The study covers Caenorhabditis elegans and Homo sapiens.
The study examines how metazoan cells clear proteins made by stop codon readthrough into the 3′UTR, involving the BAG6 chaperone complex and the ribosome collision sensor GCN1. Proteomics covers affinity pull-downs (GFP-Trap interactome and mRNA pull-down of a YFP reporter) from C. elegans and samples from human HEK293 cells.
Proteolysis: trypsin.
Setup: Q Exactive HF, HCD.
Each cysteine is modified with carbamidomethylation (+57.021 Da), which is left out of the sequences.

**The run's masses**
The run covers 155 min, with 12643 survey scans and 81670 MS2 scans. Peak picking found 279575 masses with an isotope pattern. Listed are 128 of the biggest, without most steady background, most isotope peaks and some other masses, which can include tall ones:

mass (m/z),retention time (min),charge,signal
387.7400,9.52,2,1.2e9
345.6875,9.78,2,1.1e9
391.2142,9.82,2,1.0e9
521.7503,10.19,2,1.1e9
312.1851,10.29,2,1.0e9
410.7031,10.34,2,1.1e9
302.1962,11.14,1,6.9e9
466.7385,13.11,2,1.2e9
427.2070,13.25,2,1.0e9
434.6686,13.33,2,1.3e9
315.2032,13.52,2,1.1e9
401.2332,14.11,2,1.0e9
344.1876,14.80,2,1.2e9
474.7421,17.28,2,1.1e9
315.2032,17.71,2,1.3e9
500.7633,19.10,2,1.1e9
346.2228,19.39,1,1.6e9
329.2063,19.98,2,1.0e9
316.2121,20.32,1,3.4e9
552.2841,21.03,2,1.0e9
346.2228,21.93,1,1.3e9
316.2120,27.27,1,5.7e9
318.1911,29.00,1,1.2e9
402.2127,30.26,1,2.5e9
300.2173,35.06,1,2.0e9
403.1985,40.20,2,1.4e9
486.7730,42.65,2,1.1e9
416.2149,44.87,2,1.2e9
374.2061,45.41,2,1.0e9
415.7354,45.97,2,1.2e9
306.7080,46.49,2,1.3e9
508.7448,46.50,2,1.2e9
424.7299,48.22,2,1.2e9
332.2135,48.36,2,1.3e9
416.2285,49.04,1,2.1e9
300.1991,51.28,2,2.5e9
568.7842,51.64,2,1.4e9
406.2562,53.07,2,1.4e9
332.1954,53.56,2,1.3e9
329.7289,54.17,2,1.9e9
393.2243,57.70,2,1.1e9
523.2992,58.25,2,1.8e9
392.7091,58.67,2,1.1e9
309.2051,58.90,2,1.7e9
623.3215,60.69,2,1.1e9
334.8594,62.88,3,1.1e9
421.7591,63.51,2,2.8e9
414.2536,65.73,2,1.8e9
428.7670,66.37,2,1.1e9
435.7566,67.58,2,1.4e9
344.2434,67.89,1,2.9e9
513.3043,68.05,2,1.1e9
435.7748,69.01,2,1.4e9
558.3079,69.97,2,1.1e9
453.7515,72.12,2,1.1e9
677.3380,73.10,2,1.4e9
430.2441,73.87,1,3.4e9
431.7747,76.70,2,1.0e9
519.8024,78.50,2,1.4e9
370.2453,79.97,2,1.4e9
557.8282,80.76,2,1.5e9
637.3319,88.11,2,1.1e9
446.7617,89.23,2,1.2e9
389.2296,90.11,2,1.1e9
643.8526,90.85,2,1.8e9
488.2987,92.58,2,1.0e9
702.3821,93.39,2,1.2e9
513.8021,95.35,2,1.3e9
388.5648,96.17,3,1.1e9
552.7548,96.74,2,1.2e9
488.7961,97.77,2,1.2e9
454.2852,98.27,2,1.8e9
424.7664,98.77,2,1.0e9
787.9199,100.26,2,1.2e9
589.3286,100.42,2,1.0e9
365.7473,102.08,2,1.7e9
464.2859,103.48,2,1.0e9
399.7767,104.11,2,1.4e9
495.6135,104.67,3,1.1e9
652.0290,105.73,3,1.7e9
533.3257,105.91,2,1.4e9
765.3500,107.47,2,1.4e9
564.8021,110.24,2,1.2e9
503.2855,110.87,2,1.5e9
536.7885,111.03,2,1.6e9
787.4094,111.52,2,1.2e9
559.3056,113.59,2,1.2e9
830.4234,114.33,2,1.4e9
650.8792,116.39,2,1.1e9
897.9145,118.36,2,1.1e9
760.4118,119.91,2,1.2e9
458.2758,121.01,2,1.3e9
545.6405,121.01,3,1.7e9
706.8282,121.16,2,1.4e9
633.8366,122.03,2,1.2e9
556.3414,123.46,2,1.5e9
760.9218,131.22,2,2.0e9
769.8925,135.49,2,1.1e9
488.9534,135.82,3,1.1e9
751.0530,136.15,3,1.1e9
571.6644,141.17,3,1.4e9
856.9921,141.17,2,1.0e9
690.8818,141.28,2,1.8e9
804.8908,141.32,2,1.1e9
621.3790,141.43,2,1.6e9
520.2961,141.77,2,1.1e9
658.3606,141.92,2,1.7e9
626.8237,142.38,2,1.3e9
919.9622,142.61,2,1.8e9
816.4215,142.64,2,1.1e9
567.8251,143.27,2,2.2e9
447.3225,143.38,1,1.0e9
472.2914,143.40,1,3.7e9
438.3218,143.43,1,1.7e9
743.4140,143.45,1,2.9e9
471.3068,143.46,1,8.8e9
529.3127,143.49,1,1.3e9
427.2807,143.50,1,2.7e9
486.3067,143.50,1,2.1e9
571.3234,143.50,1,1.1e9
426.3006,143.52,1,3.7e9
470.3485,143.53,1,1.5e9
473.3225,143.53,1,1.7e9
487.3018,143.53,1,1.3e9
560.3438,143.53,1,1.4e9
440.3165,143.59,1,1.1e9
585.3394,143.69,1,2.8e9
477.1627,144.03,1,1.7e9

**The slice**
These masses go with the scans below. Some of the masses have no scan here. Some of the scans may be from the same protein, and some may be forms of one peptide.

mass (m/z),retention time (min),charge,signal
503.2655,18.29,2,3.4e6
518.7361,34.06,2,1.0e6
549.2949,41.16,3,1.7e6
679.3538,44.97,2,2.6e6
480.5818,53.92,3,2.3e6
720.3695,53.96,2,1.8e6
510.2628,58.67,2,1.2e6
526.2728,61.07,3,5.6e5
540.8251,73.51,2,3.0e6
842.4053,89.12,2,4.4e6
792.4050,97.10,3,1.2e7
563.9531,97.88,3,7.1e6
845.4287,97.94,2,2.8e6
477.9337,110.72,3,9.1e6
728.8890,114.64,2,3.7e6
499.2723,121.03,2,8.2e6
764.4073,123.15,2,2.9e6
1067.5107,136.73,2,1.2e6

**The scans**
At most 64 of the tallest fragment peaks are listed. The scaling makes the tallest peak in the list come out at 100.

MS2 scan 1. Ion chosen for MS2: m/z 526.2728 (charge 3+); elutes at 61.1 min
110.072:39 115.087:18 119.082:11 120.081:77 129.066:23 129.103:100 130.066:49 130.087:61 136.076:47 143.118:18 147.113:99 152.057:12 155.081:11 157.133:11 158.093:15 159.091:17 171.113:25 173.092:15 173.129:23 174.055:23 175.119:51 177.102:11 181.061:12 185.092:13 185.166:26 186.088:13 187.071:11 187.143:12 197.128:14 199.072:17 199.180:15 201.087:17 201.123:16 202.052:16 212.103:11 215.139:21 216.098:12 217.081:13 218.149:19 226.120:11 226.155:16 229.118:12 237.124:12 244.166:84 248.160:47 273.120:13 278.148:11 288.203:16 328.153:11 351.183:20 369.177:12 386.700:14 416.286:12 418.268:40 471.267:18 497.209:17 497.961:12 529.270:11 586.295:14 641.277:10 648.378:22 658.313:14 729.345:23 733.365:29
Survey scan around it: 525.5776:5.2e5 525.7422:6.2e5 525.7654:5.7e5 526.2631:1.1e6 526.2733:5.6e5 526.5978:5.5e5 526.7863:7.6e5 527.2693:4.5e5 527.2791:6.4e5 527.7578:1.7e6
Putative peptide: KREDEAAEGFSLPK
Reliability: 0.90
Alternatives: nothing close
From: Lysosomal cobalamin transporter (CELE_Y87G2A.13, Q9U1P9)
Annotation:
mz,ion
120.081,imm F
129.103,y1-H2O
130.087,y1-NH3
147.113,y1
226.155,y2-H2O
244.166,y2
529.270,b4
641.277,b5-NH3
648.378,y6
658.313,b5
729.345,b6

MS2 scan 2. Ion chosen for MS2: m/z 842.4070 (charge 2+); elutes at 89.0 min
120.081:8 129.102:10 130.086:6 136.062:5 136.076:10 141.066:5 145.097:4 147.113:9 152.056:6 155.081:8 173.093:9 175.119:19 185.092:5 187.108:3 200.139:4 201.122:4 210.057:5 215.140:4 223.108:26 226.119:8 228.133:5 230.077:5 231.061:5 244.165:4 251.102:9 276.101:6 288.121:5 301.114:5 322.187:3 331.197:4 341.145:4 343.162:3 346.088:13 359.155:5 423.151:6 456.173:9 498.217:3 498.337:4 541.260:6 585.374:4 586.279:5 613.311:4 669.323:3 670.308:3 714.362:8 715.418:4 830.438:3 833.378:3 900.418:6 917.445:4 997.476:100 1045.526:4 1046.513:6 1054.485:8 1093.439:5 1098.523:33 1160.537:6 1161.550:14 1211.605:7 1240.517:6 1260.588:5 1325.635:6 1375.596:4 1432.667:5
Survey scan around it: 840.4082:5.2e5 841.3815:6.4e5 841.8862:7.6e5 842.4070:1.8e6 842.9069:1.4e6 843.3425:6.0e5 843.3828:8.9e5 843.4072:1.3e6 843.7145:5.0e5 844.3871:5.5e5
Putative peptide: ATADNLTPGETYQFR
Reliability: 0.99
Alternatives: nothing close
From: Twitchin (unc-22, Q23551)
Annotation:
mz,ion
120.081,imm F
136.076,imm Y
145.097,a2
155.081,b2-H2O
173.093,b2
175.119,y1
200.139,NL-CO internal
215.140,LT internal
226.119,b3-H2O
228.133,NL internal
230.077,DN internal
288.121,TAD internal
301.114,ADN internal
322.187,y2
341.145,b4-H2O
343.162,DNL internal
359.155,b4
456.173,b5-NH3
541.260,y9-NH3^2+
586.279,b6
613.311,y4
669.323,b7-H2O
670.308,b7-NH3
714.362,y5
900.418,y7
997.476,y8
1054.485,b11-NH3
1098.523,y9
1211.605,y10
1325.635,y11

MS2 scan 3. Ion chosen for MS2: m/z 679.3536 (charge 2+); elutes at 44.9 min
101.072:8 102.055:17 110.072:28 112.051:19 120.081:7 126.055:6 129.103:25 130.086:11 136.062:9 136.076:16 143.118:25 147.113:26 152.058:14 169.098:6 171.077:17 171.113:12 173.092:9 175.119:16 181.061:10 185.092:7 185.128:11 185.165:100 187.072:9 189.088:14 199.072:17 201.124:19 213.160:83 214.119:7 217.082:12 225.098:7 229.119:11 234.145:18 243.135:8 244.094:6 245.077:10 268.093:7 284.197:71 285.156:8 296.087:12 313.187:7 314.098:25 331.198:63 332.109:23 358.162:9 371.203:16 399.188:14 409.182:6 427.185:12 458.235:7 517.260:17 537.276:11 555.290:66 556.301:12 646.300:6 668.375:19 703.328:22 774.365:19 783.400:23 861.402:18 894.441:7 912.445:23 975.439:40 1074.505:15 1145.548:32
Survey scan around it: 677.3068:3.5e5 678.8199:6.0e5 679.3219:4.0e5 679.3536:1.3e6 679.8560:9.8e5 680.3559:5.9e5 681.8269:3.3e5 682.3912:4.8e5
Putative peptide: VIAVNSAGEGEPSK
Reliability: 0.99
Alternatives: nothing close
From: Twitchin (unc-22, Q23551)
Annotation:
mz,ion
102.055,imm E
129.103,y1-H2O
130.086,y1-NH3
143.118,AV-CO internal
147.113,y1
171.113,AV internal
185.092,PS internal
185.128,IA internal
185.165,a2
187.072,GE internal
213.160,b2
214.119,VN internal
234.145,y2
244.094,GEG internal
284.197,b3
285.156,AVN internal
313.187,y3-H2O
331.198,y3
517.260,y5
646.300,y6
703.328,y7
774.365,y8
861.402,y9
975.439,y10
1074.505,y11
1145.548,y12

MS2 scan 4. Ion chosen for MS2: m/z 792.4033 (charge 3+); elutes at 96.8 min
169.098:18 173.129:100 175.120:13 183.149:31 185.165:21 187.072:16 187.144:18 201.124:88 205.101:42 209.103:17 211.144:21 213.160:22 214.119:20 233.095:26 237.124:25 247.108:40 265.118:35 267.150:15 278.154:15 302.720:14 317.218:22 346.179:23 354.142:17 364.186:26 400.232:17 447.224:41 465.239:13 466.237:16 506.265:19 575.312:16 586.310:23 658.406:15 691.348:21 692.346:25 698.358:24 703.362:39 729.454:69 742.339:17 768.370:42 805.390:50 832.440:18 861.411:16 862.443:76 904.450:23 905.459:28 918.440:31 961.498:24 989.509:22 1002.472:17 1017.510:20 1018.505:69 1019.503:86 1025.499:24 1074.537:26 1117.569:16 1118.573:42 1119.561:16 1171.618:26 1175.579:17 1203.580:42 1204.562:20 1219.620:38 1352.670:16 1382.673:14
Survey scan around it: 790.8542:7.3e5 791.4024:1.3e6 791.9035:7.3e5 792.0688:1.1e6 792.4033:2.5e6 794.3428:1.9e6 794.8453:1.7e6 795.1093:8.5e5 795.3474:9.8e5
Putative peptide: VRAENQYGVGEPLETDDAIVAK as its M+1 isotope
Reliability: 0.90
Alternatives: nothing close
From: Twitchin (unc-22, Q23551)
Annotation:
mz,ion
201.124,y2-NH3
317.218,y3
586.310,y11^2+
698.358,b6
832.440,y8
861.411,b7
918.440,b8
989.509,a9
1017.510,b9
1018.505,b9 13C
1019.503,b9 13C2
1074.537,b10
1171.618,y11
1175.579,a11
1203.580,b11

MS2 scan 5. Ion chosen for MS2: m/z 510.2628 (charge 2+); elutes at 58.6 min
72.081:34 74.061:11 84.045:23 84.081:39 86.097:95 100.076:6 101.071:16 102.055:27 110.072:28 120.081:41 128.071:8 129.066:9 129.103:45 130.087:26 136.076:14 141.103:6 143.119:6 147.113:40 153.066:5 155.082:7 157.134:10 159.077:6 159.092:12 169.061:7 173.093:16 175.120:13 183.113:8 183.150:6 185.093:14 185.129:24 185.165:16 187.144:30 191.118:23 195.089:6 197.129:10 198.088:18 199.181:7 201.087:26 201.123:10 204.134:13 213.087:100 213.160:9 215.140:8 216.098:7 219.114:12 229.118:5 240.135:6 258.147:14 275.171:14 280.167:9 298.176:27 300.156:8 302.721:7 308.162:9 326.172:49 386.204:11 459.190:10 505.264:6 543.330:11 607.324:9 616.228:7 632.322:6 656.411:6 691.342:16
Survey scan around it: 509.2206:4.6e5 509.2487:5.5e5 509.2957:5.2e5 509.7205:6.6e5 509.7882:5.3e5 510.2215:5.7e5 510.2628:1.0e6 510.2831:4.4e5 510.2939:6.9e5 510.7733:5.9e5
Putative peptide: GSAIWTEAGK
Reliability: 0.99
Alternatives: nothing close
From: Twitchin (unc-22, Q23551)
Annotation:
mz,ion
74.061,imm T
84.045,imm E-H2O
84.081,imm K-NH3
86.097,imm L/I
102.055,imm E
129.103,y1-H2O
130.087,y1-NH3
147.113,y1
159.092,imm W
198.088,b3-H2O
204.134,y2
216.098,b3
258.147,y3-NH3
275.171,y3
386.204,y4-H2O
505.264,y5
691.342,y6

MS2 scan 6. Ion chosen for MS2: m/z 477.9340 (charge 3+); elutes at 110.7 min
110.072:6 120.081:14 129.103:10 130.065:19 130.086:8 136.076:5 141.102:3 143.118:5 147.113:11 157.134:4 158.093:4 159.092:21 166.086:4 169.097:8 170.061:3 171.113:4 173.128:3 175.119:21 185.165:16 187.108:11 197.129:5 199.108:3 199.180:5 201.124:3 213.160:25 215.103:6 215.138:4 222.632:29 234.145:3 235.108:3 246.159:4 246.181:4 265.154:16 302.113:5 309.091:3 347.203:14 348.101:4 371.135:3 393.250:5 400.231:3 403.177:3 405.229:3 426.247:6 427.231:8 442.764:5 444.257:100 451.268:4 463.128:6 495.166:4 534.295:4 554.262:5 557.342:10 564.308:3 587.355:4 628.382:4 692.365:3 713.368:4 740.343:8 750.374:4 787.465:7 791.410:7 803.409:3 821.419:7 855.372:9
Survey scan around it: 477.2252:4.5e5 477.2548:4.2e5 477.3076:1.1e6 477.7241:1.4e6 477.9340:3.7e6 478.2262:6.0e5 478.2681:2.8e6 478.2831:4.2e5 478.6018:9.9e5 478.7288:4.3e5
Putative peptide: no confident match

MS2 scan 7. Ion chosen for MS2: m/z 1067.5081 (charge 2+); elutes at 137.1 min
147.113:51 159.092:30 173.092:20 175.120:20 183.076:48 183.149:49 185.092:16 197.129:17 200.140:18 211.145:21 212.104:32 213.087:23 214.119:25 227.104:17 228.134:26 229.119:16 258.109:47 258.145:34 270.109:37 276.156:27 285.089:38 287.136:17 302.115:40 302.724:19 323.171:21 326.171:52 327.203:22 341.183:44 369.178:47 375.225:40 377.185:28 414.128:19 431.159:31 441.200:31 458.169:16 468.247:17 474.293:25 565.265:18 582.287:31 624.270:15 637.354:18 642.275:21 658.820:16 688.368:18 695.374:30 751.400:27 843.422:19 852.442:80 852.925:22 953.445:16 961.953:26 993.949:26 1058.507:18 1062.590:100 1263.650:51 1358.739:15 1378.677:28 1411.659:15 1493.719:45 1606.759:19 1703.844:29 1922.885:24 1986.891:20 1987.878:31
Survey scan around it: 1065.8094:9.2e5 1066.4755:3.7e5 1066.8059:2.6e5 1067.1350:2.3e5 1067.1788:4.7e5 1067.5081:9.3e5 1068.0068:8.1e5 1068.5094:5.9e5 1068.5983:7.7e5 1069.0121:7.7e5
Putative peptide: WDEPLDDGGSPITNYVVEK
Reliability: 0.99
Alternatives: nothing close
From: Twitchin (unc-22, Q23551)
Annotation:
mz,ion
147.113,y1
159.092,imm W
258.145,y2-H2O
276.156,y2
302.115,b2
326.171,PLD internal
375.225,y3
377.185,NYV internal
431.159,b3
441.200,PLDD internal
474.293,y4
637.354,y5
688.368,PITNYV internal
751.400,y6
843.422,y16-H2O^2+
852.442,y7
1058.507,parent-H2O^2+
1062.590,y9
1263.650,y12
1378.677,y13
1493.719,y14
1703.844,y16
1987.878,b18

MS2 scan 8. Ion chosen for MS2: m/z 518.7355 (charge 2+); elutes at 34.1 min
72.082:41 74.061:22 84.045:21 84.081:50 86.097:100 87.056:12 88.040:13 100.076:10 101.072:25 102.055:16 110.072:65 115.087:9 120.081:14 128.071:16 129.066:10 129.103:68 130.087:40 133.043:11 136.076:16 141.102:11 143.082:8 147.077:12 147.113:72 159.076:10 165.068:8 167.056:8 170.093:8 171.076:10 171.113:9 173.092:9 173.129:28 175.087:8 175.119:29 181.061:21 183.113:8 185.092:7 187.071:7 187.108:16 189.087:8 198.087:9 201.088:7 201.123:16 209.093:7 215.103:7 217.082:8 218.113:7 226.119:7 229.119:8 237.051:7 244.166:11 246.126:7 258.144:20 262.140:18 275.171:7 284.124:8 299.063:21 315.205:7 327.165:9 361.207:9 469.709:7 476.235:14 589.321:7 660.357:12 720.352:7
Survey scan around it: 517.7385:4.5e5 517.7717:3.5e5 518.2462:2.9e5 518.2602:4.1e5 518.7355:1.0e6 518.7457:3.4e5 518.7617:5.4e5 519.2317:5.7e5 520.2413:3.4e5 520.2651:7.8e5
Putative peptide: NM[+15.9949]DAIDVDK
Reliability: 0.99
Alternatives: nothing close
From: Twitchin (unc-22, Q23551)
Annotation:
mz,ion
72.082,imm V
84.081,imm K-NH3
86.097,imm L/I
87.056,a1
88.040,imm D
129.103,y1-H2O
130.087,y1-NH3
147.113,y1
198.087,b2-CH4SO
262.140,y2
361.207,y3
476.235,y4
589.321,y5
660.357,y6

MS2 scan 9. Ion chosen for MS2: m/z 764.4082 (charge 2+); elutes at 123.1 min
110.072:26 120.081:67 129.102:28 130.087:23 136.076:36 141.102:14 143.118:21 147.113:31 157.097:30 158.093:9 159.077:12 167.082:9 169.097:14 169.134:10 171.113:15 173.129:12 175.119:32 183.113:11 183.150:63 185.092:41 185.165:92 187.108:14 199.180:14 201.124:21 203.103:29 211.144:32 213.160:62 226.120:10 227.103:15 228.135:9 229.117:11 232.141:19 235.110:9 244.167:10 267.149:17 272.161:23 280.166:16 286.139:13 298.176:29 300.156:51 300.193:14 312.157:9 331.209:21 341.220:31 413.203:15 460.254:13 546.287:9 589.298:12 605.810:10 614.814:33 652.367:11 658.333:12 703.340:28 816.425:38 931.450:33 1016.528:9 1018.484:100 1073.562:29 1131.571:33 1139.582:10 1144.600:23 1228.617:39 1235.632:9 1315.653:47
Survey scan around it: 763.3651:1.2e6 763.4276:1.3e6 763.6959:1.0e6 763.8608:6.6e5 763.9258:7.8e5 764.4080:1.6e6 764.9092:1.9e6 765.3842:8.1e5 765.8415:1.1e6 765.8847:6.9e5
Putative peptide: IVSPLSDLNEEVGR
Reliability: 0.99
Alternatives: nothing close
From: Twitchin (unc-22, Q23551)
Annotation:
mz,ion
129.102,VG-CO internal
157.097,VG internal
158.093,y1-NH3
167.082,SP-H2O internal
169.097,VS-H2O internal
173.129,LS-CO internal
175.119,y1
183.113,LS-H2O internal
183.150,PL-CO internal
185.092,SP internal
185.165,a2
187.108,VS internal
201.124,LS internal
211.144,PL internal
213.160,b2
228.135,LN internal
232.141,y2
280.166,SPL-H2O internal
286.139,EVG internal
298.176,SPL internal
300.193,b3
331.209,y3
413.203,PLSD internal
460.254,y4
589.298,y5
605.810,y11-H2O^2+
614.814,y11^2+
658.333,y12^2+
703.340,y6
816.425,y7
931.450,y8
1018.484,y9
1131.571,y10
1228.617,y11
1315.653,y12

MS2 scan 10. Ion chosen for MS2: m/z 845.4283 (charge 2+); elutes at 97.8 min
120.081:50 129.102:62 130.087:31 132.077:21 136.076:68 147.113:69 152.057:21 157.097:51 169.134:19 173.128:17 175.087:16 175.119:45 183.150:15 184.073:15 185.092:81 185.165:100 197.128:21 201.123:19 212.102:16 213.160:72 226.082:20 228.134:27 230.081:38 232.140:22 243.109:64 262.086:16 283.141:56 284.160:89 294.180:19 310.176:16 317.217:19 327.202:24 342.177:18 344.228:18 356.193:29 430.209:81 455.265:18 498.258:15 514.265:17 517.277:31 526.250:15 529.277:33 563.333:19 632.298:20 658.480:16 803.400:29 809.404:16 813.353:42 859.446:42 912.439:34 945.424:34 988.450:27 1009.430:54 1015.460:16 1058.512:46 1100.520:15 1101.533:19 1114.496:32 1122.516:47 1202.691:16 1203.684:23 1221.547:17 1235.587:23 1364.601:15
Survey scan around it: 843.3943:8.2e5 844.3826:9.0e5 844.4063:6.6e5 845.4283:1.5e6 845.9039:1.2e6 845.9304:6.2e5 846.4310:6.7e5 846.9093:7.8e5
Putative peptide: LVNQLLTEM[+15.9949]DGVEGR
Reliability: 0.99
Alternatives: nothing close
From: Protein mac-1 (mac-1, Q9NAG4)
Annotation:
mz,ion
175.119,y1
185.165,a2
213.160,b2
232.140,y2
310.176,b3-NH3
327.202,b3
342.177,VNQ internal
356.193,NQL internal
455.265,b4
517.277,y5
632.298,y6
945.424,y9-CH4SO
1009.430,y9
1058.512,y10-CH4SO
1122.516,y10
1235.587,y11

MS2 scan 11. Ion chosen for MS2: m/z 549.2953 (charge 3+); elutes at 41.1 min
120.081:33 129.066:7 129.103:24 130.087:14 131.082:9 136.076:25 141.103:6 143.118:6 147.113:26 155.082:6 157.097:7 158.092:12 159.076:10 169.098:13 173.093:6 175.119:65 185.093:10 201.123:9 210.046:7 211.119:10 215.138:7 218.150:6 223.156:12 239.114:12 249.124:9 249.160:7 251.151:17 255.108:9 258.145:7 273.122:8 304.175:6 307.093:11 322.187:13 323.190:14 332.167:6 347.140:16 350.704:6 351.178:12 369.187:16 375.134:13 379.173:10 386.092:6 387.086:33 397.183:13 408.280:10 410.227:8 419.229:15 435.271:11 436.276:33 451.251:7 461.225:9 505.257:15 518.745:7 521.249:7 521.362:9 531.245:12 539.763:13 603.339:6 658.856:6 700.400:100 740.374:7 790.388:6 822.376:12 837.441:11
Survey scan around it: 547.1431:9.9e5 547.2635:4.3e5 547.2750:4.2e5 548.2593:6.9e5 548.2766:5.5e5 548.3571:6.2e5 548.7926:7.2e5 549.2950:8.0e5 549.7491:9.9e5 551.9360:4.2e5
Putative peptide: not identified

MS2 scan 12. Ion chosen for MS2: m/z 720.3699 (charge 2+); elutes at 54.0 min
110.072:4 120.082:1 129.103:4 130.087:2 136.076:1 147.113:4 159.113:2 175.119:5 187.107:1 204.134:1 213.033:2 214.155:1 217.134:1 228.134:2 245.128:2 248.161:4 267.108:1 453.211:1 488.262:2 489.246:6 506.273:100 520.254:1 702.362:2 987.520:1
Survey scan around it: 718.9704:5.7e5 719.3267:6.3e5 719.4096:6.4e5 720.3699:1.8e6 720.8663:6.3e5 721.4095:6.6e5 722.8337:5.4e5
Putative peptide: SVEHVFQHLDTK
Reliability: 0.90
Alternatives: nothing close
From: Kinesin motor domain-containing protein (klp-18, G5EBX0)
Annotation:
mz,ion
110.072,imm H
120.082,imm F
129.103,y1-H2O
130.087,y1-NH3
147.113,y1
159.113,a2
187.107,b2
248.161,y2
453.211,b4
987.520,y8

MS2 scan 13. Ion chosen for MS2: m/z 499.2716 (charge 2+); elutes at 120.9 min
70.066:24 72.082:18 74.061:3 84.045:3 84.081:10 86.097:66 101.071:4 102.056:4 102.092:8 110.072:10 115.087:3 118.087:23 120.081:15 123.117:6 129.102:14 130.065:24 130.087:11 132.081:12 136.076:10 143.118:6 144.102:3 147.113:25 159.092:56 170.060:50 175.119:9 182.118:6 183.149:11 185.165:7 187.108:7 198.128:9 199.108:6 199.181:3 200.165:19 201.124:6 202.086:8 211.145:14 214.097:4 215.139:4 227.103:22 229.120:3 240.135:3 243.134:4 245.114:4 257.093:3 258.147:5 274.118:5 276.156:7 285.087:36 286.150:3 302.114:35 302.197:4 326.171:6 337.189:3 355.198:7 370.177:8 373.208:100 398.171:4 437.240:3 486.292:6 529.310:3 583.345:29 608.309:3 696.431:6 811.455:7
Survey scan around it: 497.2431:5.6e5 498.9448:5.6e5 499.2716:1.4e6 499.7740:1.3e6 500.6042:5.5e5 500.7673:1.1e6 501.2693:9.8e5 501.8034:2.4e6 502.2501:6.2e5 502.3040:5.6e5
Putative peptide: WDIPLPEK
Reliability: 0.99
Alternatives: nothing close
From: Twitchin (unc-22, Q23551)
Annotation:
mz,ion
70.066,imm P
84.045,imm E-H2O
84.081,imm K-NH3
86.097,imm L/I
102.056,imm E
129.102,y1-H2O
130.087,y1-NH3
147.113,y1
159.092,imm W
183.149,IP-CO internal
199.108,PE-CO internal
201.124,DI-CO internal
211.145,IP internal
227.103,PE internal
229.120,DI internal
258.147,y2-H2O
274.118,a2
276.156,y2
302.114,b2
326.171,DIP internal
355.198,y3-H2O
373.208,y3
437.240,PLPE internal
486.292,y4
583.345,y5
696.431,y6
811.455,y7

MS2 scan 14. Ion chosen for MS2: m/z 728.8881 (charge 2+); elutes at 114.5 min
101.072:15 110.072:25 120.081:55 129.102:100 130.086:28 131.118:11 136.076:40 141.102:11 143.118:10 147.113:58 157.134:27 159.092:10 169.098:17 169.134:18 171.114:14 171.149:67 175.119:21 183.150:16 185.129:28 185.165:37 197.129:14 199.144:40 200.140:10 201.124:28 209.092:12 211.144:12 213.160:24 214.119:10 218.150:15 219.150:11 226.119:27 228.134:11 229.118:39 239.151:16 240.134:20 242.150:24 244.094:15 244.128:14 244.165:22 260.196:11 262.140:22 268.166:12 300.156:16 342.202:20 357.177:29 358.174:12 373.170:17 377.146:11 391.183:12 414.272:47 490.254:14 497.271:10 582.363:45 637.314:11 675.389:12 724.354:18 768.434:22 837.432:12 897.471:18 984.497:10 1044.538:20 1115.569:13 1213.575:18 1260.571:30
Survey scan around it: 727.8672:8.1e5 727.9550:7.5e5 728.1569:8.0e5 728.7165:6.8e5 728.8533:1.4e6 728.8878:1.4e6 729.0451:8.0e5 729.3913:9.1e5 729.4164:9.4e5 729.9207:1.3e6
Putative peptide: LDIAFEGEPAPVAK
Reliability: 0.99
Alternatives: nothing close
From: Twitchin (unc-22, Q23551)
Annotation:
mz,ion
120.081,imm F
129.102,y1-H2O
130.086,y1-NH3
147.113,y1
200.140,y2-H2O
201.124,a2
218.150,y2
229.118,b2
268.166,APV internal
300.156,DIA internal
342.202,b3
414.272,y4
582.363,y6
768.434,y8
897.471,y9
1044.538,y10
1115.569,y11

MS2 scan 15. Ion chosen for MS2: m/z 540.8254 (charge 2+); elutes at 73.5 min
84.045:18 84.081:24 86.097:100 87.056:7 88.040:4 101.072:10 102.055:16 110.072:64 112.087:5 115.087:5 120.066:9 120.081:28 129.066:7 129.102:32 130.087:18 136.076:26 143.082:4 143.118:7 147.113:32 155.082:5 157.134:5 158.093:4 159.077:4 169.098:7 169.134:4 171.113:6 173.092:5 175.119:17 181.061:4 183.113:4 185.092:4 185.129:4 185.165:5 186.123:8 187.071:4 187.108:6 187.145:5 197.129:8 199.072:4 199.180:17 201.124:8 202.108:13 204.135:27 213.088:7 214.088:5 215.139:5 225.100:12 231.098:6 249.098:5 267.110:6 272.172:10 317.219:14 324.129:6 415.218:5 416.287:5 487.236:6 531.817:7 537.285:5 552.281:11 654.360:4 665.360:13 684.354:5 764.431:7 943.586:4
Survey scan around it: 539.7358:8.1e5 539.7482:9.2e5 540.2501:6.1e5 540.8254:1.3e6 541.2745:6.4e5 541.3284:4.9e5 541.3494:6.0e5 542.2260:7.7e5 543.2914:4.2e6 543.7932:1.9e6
Putative peptide: HSVEVIVLGK
Reliability: 0.99
Alternatives: nothing close
From: Twitchin (unc-22, Q23551)
Annotation:
mz,ion
84.045,imm E-H2O
84.081,imm K-NH3
86.097,imm L/I
102.055,imm E
110.072,imm H
129.102,y1-H2O
130.087,y1-NH3
143.118,LG-CO internal
147.113,y1
171.113,LG internal
186.123,y2-H2O
187.108,y2-NH3
204.135,y2
225.100,b2
317.219,y3
415.218,SVEV internal
416.287,y4
531.817,parent-H2O^2+
552.281,b5
665.360,b6
764.431,b7
943.586,y9

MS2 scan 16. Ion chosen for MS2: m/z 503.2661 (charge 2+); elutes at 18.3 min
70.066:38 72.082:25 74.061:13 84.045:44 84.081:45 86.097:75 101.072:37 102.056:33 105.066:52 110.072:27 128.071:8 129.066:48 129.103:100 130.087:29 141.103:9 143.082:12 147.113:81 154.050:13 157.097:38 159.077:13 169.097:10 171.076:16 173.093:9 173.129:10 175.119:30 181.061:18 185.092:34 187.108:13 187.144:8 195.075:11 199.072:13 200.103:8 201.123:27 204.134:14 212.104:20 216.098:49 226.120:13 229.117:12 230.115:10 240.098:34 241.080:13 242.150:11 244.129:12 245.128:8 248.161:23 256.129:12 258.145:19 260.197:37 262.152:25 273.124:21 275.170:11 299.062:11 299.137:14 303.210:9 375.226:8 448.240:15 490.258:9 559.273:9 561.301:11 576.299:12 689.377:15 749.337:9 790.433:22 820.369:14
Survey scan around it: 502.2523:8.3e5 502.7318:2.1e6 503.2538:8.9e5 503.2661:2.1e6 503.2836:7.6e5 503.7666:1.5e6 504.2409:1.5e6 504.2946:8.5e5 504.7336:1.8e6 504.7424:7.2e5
Putative peptide: SQTLQAETK
Reliability: 0.99
Alternatives: nothing close
From: Twitchin (unc-22, Q23551)
Annotation:
mz,ion
74.061,imm T
84.045,imm E-H2O
84.081,imm K-NH3
86.097,imm L/I
101.072,imm Q
102.056,imm E
129.103,y1-H2O
130.087,y1-NH3
147.113,y1
199.072,b2-NH3
216.098,b2
248.161,y2
299.137,b3-H2O
448.240,y4
559.273,y5-NH3
576.299,y5
689.377,y6
790.433,y7

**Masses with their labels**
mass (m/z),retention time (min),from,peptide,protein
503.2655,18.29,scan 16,SQTLQAETK,unc-22
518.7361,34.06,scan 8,NM[+15.9949]DAIDVDK,unc-22
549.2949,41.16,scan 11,unknown,-
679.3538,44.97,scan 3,VIAVNSAGEGEPSK,unc-22
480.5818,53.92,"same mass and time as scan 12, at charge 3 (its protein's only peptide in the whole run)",SVEHVFQHLDTK,klp-18 (rests on one peptide)
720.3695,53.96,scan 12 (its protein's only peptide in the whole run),SVEHVFQHLDTK,klp-18 (rests on one peptide)
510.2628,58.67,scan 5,GSAIWTEAGK,unc-22
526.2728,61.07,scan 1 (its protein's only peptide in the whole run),KREDEAAEGFSLPK,Lysosomal cobalamin transporter (Q9U1P9) (rests on one peptide)
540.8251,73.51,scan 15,HSVEVIVLGK,unc-22
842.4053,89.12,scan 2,ATADNLTPGETYQFR,unc-22
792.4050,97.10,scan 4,VRAENQYGVGEPLETDDAIVAK as its M+1 isotope,unc-22
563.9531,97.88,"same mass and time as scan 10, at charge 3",LVNQLLTEM[+15.9949]DGVEGR,mac-1
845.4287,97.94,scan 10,LVNQLLTEM[+15.9949]DGVEGR,mac-1
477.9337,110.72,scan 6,unknown,-
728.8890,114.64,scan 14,LDIAFEGEPAPVAK,unc-22
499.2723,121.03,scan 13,WDIPLPEK,unc-22
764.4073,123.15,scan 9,IVSPLSDLNEEVGR,unc-22
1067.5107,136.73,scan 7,WDEPLDDGGSPITNYVVEK,unc-22

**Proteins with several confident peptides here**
- Scans 2, 3, 4, 5, 7, 8, 9, 13, 14, 15 and 16: 11 peptides of Twitchin (unc-22, Q23551). These scans cover residues 494-502, 1129-1136, 1699-1707, 2470-2479, 3679-3697, 3815-3829, 3877-3890, 4093-4102, 4811-4824, 5005-5026 and 5925-5938 of its 7158 residues.